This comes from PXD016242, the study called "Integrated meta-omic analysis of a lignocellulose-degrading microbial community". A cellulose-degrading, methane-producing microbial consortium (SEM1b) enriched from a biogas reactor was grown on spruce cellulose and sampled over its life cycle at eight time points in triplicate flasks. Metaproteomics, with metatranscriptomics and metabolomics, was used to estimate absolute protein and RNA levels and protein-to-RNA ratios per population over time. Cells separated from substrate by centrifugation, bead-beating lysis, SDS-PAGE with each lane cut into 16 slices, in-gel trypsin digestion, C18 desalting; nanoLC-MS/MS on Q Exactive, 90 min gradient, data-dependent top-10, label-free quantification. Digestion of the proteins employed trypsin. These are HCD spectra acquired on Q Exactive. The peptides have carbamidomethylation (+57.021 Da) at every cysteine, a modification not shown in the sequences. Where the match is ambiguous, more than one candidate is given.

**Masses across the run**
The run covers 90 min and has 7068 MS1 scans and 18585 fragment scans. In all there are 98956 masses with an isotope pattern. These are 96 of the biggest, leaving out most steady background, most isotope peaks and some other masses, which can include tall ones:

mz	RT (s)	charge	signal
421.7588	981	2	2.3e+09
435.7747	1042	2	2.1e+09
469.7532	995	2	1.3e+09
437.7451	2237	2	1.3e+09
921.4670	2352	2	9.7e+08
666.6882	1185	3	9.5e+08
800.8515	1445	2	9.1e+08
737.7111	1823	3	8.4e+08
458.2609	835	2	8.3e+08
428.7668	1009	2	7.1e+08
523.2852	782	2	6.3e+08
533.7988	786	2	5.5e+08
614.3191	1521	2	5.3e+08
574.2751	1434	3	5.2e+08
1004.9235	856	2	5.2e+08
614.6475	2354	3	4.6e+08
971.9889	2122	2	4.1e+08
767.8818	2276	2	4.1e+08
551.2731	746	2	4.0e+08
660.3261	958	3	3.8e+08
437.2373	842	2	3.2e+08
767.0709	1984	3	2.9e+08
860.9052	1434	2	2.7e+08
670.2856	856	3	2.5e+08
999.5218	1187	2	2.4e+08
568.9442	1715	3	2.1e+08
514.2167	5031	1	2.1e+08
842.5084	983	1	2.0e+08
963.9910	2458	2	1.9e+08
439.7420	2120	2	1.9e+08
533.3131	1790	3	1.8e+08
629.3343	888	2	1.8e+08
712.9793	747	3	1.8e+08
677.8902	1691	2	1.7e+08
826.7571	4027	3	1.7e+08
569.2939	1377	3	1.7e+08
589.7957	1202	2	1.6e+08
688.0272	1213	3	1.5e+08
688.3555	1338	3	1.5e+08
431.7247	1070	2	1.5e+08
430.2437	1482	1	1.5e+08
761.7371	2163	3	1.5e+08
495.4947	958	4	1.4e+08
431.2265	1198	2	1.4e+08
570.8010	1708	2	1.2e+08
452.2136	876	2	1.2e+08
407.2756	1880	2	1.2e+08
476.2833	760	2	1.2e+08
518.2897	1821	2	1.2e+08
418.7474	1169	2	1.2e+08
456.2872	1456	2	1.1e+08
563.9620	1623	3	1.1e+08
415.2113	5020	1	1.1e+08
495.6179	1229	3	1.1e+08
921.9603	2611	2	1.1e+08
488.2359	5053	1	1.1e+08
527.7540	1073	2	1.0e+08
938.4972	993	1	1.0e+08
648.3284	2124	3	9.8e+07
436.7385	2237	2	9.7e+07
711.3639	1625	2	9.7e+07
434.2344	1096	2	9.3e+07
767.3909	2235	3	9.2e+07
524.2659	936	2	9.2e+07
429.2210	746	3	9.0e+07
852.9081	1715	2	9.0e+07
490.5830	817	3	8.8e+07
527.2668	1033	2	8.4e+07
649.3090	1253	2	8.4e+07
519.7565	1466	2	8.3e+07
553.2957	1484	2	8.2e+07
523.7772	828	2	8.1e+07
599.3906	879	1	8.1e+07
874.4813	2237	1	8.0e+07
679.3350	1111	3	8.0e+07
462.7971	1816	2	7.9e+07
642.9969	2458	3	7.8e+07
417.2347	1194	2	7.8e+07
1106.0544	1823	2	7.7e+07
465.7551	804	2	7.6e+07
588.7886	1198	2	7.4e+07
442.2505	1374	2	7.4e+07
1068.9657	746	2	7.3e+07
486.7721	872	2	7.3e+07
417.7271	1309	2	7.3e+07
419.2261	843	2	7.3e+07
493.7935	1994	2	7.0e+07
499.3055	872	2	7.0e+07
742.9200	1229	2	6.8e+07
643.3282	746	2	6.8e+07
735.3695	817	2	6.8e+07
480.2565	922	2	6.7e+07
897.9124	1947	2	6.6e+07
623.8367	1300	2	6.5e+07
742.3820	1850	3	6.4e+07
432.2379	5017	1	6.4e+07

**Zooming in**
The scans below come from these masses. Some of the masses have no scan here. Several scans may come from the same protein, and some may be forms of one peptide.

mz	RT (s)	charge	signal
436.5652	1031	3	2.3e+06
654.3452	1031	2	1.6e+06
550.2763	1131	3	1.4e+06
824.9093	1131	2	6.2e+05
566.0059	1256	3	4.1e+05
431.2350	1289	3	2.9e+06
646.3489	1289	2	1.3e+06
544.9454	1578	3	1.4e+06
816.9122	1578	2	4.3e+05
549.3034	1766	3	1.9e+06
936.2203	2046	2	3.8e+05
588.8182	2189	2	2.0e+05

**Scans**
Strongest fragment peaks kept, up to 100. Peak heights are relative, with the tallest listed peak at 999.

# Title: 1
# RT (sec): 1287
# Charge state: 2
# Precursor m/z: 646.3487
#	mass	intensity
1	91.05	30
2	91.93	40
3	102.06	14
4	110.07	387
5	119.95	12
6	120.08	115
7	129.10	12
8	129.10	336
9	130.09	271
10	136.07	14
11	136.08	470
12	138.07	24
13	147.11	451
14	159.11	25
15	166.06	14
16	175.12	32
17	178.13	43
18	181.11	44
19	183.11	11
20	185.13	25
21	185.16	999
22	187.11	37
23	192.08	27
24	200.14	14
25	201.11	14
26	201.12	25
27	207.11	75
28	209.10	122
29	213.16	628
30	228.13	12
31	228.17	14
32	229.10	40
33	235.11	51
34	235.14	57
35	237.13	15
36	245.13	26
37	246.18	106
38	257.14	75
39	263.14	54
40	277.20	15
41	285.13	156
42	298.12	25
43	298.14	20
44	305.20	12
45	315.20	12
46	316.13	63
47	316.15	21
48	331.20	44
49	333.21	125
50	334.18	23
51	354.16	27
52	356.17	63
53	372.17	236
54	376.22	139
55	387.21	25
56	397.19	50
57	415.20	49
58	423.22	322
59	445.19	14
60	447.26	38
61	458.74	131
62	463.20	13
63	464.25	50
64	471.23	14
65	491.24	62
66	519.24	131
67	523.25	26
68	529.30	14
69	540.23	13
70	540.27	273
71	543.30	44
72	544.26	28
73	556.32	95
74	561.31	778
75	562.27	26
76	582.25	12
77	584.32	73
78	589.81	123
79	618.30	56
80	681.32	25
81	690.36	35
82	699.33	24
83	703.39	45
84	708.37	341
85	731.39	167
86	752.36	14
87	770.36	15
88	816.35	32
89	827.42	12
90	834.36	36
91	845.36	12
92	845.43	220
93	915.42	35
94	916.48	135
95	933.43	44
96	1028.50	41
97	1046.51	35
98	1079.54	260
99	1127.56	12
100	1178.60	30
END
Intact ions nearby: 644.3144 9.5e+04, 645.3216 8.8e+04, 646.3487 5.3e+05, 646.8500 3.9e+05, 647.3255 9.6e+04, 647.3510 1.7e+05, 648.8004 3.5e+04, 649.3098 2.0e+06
Putative IDs: {"IVYAHFPMSVK": "confident"}
From: Large ribosomal subunit protein uL6 (rpl6, O26127, Methanothermobacter thermautotrophicus)
Matched peaks: a2 at 185.16, y5 at 561.31, b2 at 213.16, imm(Y) at 136.08, y1 at 147.11, imm(H) at 110.07, y6 at 708.37, y1-H2O at 129.10, y7^2 at 423.22, y9^2 at 540.27, y1-NH3 at 130.09, y9 at 1079.54, YAH internal at 372.17, y7 at 845.43, b6 at 731.39, HF internal at 285.13, b3 at 376.22, y8 at 916.48, y8^2 at 458.74, YAHF internal at 519.24, y3 at 333.21, y10^2 at 589.81, AH internal at 209.10, imm(F) at 120.08, y2 at 246.18, a5 at 556.32, YA-CO internal at 207.11, HF-CO internal at 257.14, b5 at 584.32, PMS internal at 316.13, AHF internal at 356.17, VY-CO internal at 235.14, VY internal at 263.14, YA internal at 235.11, y4 at 464.25, PMSV internal at 415.20, a6 at 703.39, AH-CO internal at 181.11, y5-H2O at 543.30, b9-H2O at 1028.50, PM internal at 229.10, b4 at 447.26, SV internal at 187.11, b9 at 1046.51, y6-H2O at 690.36, y10 at 1178.60, FP internal at 245.13, PMS-H2O internal at 298.12, SV-CO internal at 159.11, VYA internal at 334.18, y2-H2O at 228.17, PM-CO internal at 201.11, b8-H2O^2 at 471.23, FPMS internal at 463.20, b10-H2O at 1127.56, y3-H2O at 315.20, y7-H2O at 827.42

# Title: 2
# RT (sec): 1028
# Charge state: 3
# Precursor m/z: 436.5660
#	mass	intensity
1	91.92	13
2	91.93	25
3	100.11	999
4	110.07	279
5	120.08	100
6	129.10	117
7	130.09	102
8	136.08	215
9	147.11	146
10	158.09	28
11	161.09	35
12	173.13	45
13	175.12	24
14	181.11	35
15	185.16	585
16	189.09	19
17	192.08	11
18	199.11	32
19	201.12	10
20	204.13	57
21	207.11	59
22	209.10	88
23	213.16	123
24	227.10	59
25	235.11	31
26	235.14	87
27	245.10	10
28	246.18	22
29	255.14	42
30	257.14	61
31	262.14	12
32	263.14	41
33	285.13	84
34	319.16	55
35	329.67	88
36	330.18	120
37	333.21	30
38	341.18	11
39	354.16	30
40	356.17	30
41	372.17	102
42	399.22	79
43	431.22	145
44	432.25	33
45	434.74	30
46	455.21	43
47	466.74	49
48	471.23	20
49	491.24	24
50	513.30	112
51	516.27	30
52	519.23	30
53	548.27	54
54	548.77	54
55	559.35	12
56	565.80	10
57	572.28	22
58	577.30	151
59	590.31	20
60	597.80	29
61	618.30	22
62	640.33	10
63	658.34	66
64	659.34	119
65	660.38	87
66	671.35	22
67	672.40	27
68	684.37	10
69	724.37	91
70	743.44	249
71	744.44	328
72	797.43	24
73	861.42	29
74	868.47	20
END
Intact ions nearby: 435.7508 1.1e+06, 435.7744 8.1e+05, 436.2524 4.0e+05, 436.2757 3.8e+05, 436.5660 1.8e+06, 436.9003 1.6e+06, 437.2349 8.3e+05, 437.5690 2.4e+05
Compared with scan 1, the neutral mass is about 15.99 Da heavier. Shared peaks include that scan's b2, y1, y2 and y3. Shifted by that mass, divided by the ion's charge: that scan's y5 to 577.30, y6 to 724.37, y7 to 861.42, y7^2 to 431.22, y8^2 to 466.74.
Putative IDs: {"IVYAHFPM(ox)SVK": "confident"}
From: Large ribosomal subunit protein uL6 (rpl6, O26127, Methanothermobacter thermautotrophicus)
Matched peaks: a2 at 185.16, imm(H) at 110.07, imm(Y) at 136.08, y5 at 577.30, y1 at 147.11, y7^2 at 431.22, b2 at 213.16, y1-H2O at 129.10, y5-CH4SO at 513.30, YAH internal at 372.17, y1-NH3 at 130.09, imm(F) at 120.08, y6 at 724.37, y6-CH4SO at 660.38, y7-CH4SO^2 at 399.22, y9^2+i at 548.77, y9^2 at 548.27, y8^2 at 466.74, y8-CH4SO^2 at 434.74, y9-CH4SO^2 at 516.27, YAHF internal at 519.23, AHF internal at 356.17, y3 at 333.21, y7 at 861.42, y10^2 at 597.80, y7-CH4SO at 797.43, y2 at 246.18, b10-H2O^2 at 572.28, VYAH internal at 471.23, y8-CH4SO at 868.47, y10-CH4SO^2 at 565.80

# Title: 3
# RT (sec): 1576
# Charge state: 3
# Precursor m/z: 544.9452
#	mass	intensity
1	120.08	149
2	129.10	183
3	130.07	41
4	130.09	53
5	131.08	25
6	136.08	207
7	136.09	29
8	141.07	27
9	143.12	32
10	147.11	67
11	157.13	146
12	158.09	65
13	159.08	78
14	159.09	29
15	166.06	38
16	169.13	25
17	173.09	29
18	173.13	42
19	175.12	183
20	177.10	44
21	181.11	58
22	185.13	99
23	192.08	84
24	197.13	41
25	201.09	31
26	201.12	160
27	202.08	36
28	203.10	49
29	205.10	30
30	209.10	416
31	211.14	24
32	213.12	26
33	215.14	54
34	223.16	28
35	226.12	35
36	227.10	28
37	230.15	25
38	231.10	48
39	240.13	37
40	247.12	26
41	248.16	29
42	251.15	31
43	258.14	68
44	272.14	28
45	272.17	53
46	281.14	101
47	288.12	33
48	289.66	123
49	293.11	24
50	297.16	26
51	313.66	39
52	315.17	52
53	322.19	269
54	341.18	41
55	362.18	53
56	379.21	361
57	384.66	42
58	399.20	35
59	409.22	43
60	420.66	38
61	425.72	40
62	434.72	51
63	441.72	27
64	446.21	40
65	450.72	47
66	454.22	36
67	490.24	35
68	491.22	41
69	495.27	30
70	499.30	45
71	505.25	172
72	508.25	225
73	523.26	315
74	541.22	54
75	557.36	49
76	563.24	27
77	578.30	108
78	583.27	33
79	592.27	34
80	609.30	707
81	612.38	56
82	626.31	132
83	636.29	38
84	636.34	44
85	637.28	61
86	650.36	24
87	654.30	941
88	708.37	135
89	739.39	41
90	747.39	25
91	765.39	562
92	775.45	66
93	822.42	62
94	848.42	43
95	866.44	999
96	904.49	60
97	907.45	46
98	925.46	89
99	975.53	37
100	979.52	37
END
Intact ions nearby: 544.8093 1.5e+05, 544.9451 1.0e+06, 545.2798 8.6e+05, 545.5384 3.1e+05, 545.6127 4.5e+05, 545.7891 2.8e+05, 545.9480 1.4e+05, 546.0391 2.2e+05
Putative IDs: {"AHISNMITGVTEGFR": "confident"}
From: Large ribosomal subunit protein uL6 (rpl6, O26127, Methanothermobacter thermautotrophicus)
Matched peaks: y8 at 866.44, b6 at 654.30, y5 at 609.30, y7 at 765.39, b2 at 209.10, y3 at 379.21, b5 at 523.26, b3 at 322.19, y4 at 508.25, y1 at 175.12, b5-H2O at 505.25, IS internal at 201.12, imm(F) at 120.08, y6 at 708.37, a6 at 626.31, b9 at 925.46, TG internal at 159.08, TGV internal at 258.14, y1-NH3 at 158.09, b6-NH3 at 637.28, a2 at 181.11, IT internal at 215.14, y3-NH3 at 362.18, ISN internal at 315.17, b8^2 at 434.72, TE-CO internal at 203.10, TE internal at 231.10, b9-H2O at 907.45, GF-CO internal at 177.10, b4 at 409.22, y8-H2O at 848.42, IS-CO internal at 173.13, y4-NH3 at 491.22, IT-H2O internal at 197.13, ISNM internal at 446.21, b8-H2O^2 at 425.72, b6-H2O at 636.29, TGV-H2O internal at 240.13, y9 at 979.52, b9-H2O^2 at 454.22, SN internal at 202.08, y4-H2O at 490.24, y5-NH3 at 592.27, TEG internal at 288.12, HI internal at 251.15, a5 at 495.27, GF internal at 205.10, HI-CO internal at 223.16, TG-H2O internal at 141.07, ISN-H2O internal at 297.16, TG-CO internal at 131.08

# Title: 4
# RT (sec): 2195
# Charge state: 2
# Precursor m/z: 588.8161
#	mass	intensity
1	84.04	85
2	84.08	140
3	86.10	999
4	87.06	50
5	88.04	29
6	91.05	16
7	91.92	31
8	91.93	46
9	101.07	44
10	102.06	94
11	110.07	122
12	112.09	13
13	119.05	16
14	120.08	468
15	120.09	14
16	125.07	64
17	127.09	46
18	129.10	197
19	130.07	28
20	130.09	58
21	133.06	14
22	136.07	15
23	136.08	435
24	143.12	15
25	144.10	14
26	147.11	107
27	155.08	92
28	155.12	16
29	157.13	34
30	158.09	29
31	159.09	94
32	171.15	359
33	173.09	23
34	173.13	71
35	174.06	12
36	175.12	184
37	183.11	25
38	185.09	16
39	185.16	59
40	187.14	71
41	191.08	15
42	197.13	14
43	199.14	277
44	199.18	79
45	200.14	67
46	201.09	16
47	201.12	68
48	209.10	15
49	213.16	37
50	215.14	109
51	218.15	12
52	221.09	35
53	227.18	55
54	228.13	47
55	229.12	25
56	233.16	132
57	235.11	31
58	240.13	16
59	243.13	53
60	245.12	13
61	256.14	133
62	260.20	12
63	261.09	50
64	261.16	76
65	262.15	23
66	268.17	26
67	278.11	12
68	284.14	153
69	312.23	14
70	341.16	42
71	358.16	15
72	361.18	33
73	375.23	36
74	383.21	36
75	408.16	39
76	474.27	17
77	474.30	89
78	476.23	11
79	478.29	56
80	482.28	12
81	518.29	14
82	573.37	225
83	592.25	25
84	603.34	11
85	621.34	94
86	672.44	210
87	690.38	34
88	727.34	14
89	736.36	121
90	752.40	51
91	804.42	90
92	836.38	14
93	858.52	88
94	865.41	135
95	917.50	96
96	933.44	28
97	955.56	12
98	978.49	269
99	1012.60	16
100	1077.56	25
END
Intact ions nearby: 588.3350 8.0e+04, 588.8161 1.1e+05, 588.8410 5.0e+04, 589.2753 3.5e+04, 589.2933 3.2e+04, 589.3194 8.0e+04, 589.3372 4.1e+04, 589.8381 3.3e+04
Putative IDs: {"VVIEN(deam)FLGER": "confident"}
From: Large ribosomal subunit protein uL6 (rpl6, O26127, Methanothermobacter thermautotrophicus)
Matched peaks: imm(L/I) at 86.10, imm(F) at 120.08, a2 at 171.15, b2 at 199.14, y8 at 978.49, y1 at 175.12, y7 at 865.41, y6 at 736.36, imm(E) at 102.06, y5 at 621.34, imm(E-H2O) at 84.04, y3 at 361.18, y1-NH3 at 158.09, y9 at 1077.56, y4 at 474.27, IEN(deam) internal at 358.16, b3 at 312.23, imm(R-NH3) at 112.09

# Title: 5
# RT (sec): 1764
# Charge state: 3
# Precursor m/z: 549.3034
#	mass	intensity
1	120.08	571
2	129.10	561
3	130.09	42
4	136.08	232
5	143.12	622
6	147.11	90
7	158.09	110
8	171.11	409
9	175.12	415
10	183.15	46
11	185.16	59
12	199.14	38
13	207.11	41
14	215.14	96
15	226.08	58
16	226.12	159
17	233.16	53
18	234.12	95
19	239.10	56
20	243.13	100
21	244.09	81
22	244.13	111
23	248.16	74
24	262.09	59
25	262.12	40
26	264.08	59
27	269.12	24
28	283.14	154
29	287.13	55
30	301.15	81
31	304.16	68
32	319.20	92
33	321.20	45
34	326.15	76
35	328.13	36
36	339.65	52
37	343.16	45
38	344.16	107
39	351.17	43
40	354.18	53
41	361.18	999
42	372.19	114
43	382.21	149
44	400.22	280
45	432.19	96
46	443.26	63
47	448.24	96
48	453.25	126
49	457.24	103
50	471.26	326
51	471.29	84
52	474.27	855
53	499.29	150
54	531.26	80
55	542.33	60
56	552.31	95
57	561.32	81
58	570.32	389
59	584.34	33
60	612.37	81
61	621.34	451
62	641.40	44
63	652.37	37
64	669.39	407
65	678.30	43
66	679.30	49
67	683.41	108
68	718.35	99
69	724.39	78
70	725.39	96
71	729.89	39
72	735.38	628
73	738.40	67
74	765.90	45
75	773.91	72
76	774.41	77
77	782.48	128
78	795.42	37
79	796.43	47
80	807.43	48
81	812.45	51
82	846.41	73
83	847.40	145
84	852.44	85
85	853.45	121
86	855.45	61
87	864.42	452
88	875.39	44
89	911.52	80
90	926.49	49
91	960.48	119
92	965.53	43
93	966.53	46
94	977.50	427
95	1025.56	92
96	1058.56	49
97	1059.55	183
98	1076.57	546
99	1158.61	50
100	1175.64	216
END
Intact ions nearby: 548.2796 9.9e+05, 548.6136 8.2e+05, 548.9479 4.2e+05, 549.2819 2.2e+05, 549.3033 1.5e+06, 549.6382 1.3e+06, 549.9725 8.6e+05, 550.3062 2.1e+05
Relative to scan 4, the neutral mass is about 469.27 Da heavier. Recurring here: that scan's y1, y3, y4 and y5.
Putative IDs: {"VAGDKVVIENFLGER": "confident"}
From: Large ribosomal subunit protein uL6 (rpl6, O26127, Methanothermobacter thermautotrophicus)
Matched peaks: y3 at 361.18, y4 at 474.27, y6 at 735.38, a2 at 143.12, imm(F) at 120.08, y9 at 1076.57, y7 at 864.42, y5 at 621.34, y8 at 977.50, y1 at 175.12, b2 at 171.11, b7 at 669.39, b6 at 570.32, b5 at 471.26, GDKV internal at 400.22, y10 at 1175.64, y9-NH3 at 1059.55, y7-NH3 at 847.40, b8 at 782.48, b5-H2O at 453.25, y8-NH3 at 960.48, AGDK internal at 372.19, DK internal at 244.13, y1-NH3 at 158.09, y3-NH3 at 344.16, y4-NH3 at 457.24, IE internal at 243.13, y6-NH3 at 718.35, IE-CO internal at 215.14, NF-CO internal at 234.12, b6-H2O at 552.31, b10 at 1025.56, GDK internal at 301.15, EN internal at 244.09, b9 at 911.52, y14^2+i at 774.41, y7-H2O at 846.41, y14^2 at 773.91, y2 at 304.16, y13^2 at 738.40, a5 at 443.26, a6 at 542.33, EN-H2O internal at 226.08, y2-NH3 at 287.13, y10-NH3 at 1158.61, y9-H2O at 1058.56, b4 at 343.16, a7 at 641.40, NF internal at 262.12, y13-NH3^2 at 729.89, VV internal at 199.14, y11^2 at 652.37

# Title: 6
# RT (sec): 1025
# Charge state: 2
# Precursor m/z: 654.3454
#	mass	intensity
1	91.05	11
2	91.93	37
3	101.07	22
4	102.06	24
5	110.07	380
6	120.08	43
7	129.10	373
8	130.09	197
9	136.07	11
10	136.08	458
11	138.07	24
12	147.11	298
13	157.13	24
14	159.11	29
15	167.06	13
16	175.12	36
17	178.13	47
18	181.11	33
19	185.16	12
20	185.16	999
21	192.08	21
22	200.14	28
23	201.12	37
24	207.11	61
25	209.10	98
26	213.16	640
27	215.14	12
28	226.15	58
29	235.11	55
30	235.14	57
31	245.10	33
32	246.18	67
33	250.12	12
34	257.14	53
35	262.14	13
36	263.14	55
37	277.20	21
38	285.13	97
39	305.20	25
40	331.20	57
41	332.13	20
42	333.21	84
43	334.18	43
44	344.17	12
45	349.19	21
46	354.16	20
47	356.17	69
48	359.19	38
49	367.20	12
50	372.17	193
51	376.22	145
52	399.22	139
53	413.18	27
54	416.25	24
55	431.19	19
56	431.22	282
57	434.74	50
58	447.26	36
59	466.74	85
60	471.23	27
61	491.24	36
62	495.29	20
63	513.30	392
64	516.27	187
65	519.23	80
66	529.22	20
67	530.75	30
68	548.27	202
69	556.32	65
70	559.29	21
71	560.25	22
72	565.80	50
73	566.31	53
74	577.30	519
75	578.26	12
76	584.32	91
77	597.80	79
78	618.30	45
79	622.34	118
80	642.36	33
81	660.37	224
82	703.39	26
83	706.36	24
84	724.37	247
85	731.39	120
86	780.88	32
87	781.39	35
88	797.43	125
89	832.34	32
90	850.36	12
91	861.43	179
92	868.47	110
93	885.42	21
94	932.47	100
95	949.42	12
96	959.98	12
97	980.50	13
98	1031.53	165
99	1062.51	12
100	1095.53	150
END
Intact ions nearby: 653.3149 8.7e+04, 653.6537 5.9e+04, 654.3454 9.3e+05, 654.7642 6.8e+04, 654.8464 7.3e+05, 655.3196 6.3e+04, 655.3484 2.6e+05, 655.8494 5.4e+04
The same neutral mass as scan 2, in a different charge state and at about the same time. The peaks in common include scan 2's y3, y5, y6, y7, y7^2, y8^2, y9^2 and y10^2.
Putative IDs: {"IVYAHFPM(ox)SVK": "confident"}
From: Large ribosomal subunit protein uL6 (rpl6, O26127, Methanothermobacter thermautotrophicus)
Matched peaks: a2 at 185.16, b2 at 213.16, y5 at 577.30, imm(Y) at 136.08, y5-CH4SO at 513.30, imm(H) at 110.07, y1-H2O at 129.10, y1 at 147.11, y7^2 at 431.22, y6 at 724.37, y6-CH4SO at 660.37, y9^2 at 548.27, y1-NH3 at 130.09, YAH internal at 372.17, y9-CH4SO^2 at 516.27, y7 at 861.43, y9-CH4SO at 1031.53, y9 at 1095.53, b3 at 376.22, y7-CH4SO^2 at 399.22, y7-CH4SO at 797.43, b6 at 731.39, precursor-CH4SO^2 at 622.34, y8-CH4SO at 868.47, y8 at 932.47, AH internal at 209.10, HF internal at 285.13, b5 at 584.32, y8^2 at 466.74, y3 at 333.21, YAHF internal at 519.23, y10^2 at 597.80, AHF internal at 356.17, y2 at 246.18, a5 at 556.32, YA-CO internal at 207.11, VY-CO internal at 235.14, VY internal at 263.14, YA internal at 235.11, HF-CO internal at 257.14, b5-H2O at 566.31, y8-CH4SO^2 at 434.74, y10-CH4SO^2 at 565.80, imm(F) at 120.08, VYA internal at 334.18, b4 at 447.26, AH-CO internal at 181.11, PM(ox) internal at 245.10, VYAH internal at 471.23, a6 at 703.39, y4-CH4SO at 416.25, y6-H2O at 706.36, y5-H2O at 559.29, HFPM(ox) internal at 529.22, PM(ox)S internal at 332.13, PM(ox)SV internal at 431.19, b9 at 1062.51

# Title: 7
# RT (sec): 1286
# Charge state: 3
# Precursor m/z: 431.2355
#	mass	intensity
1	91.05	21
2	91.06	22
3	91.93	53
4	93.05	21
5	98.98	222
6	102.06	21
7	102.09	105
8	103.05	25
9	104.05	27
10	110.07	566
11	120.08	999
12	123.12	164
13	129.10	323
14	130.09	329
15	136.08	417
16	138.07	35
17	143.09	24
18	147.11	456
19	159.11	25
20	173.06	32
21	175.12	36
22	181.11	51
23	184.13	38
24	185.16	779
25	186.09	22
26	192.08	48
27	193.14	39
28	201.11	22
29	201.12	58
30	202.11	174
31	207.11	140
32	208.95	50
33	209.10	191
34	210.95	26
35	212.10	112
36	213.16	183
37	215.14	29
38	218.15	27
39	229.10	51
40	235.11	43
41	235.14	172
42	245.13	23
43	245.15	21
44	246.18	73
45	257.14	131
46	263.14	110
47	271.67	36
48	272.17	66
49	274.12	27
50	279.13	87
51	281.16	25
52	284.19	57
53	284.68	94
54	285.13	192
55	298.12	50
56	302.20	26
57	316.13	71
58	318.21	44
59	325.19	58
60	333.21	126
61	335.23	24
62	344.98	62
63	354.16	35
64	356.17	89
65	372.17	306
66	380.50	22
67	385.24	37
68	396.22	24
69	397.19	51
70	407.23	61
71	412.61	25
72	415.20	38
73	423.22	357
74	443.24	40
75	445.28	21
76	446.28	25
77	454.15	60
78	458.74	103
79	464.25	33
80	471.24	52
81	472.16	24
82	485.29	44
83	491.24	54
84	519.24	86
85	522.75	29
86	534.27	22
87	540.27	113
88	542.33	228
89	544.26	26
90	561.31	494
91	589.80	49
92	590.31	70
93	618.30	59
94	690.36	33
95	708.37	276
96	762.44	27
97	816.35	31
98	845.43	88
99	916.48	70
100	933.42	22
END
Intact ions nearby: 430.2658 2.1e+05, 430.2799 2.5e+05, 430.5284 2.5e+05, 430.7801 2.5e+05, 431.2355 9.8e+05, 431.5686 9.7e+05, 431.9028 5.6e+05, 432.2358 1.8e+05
Same neutral mass as scan 1, at another charge and at about the same time. The peaks in common include that scan's y5, y6, y7, y7^2, y8, y8^2, y9^2 and y10^2.
Putative IDs: {"IVYAHFPMSVK": "confident"}
From: Large ribosomal subunit protein uL6 (rpl6, O26127, Methanothermobacter thermautotrophicus)
Matched peaks: imm(F) at 120.08, a2 at 185.16, imm(H) at 110.07, y5 at 561.31, y1 at 147.11, imm(Y) at 136.08, y7^2 at 423.22, y1-NH3 at 130.09, y1-H2O at 129.10, YAH internal at 372.17, y6 at 708.37, HF internal at 285.13, AH internal at 209.10, b2 at 213.16, VY-CO internal at 235.14, YA-CO internal at 207.11, HF-CO internal at 257.14, y3 at 333.21, y9^2 at 540.27, VY internal at 263.14, y8^2 at 458.74, AHF internal at 356.17, y7 at 845.43, YAHF internal at 519.24, y2 at 246.18, PMS internal at 316.13, y8 at 916.48, y10^2+i at 590.31, b8-H2O^2 at 471.24, PM internal at 229.10, AH-CO internal at 181.11, PMS-H2O internal at 298.12, y10^2 at 589.80, YA internal at 235.11, PMSV internal at 415.20, y6-H2O at 690.36, y4 at 464.25, imm(M) at 104.05, y5^2 at 281.16, FP internal at 245.13, PM-CO internal at 201.11

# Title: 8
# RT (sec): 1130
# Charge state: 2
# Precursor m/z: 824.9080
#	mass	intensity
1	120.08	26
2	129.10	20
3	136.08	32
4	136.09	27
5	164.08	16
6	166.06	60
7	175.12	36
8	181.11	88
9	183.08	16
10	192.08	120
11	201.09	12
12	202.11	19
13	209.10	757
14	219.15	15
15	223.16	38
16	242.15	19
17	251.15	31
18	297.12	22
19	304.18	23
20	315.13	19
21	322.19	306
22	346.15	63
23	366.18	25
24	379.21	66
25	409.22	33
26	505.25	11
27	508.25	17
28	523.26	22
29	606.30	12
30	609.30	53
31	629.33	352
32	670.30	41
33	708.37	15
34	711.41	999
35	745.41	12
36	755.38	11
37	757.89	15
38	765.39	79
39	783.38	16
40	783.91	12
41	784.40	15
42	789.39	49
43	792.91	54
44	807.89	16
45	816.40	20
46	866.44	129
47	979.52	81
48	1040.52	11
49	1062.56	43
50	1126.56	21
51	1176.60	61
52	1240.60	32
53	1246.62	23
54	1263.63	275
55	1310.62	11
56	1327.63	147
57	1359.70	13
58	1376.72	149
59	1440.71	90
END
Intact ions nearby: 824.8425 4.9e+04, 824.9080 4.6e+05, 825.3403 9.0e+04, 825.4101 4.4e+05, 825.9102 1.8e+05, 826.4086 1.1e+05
Compared with scan 3, the neutral mass is about 15.99 Da heavier. The peaks in common include scan 3's y1, y3, y4, y5, y6, y7, y8 and y9. Shifted by that mass: that scan's b6 to 670.30.
Putative IDs: {"AHISNM(ox)ITGVTEGFR": "confident"}
From: Large ribosomal subunit protein uL6 (rpl6, O26127, Methanothermobacter thermautotrophicus)
Matched peaks: b2 at 209.10, b3 at 322.19, y12-CH4SO at 1263.63, y13-CH4SO at 1376.72, b13 at 1327.63, y8 at 866.44, y13 at 1440.71, a2 at 181.11, y9 at 979.52, y7 at 765.39, y3 at 379.21, y11-CH4SO at 1176.60, precursor-CH4SO^2 at 792.91, y5 at 609.30, y14^2 at 789.39, y10-CH4SO at 1062.56, b6 at 670.30, HI-CO internal at 223.16, y1 at 175.12, b4 at 409.22, y11 at 1240.60, HI internal at 251.15, imm(F) at 120.08, b3-H2O at 304.18, b5 at 523.26, y10 at 1126.56, precursor-NH3^2 at 816.40, y4 at 508.25, b7 at 783.38, y6 at 708.37, b6-CH4SO at 606.30, b5-H2O at 505.25, a7 at 755.38, b10 at 1040.52

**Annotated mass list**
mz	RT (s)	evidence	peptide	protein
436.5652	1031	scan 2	IVYAHFPM(ox)SVK	rpl6
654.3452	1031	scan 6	IVYAHFPM(ox)SVK	rpl6
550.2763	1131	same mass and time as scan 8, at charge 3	AHISNM(ox)ITGVTEGFR	rpl6
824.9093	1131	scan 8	AHISNM(ox)ITGVTEGFR	rpl6
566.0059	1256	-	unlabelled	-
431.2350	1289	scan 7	IVYAHFPMSVK	rpl6
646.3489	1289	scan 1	IVYAHFPMSVK	rpl6
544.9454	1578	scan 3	AHISNMITGVTEGFR	rpl6
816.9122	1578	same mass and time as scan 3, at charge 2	AHISNMITGVTEGFR	rpl6
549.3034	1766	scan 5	VAGDKVVIENFLGER	rpl6
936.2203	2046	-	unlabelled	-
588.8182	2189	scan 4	VVIEN(deam)FLGER	rpl6

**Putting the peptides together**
- Scans 1, 2, 3, 4, 5, 6, 7 and 8: 4 peptides of Large ribosomal subunit protein uL6 (rpl6, O26127, Methanothermobacter thermautotrophicus). These scans cover residues 72-86 and 91-116 of its 177 residues.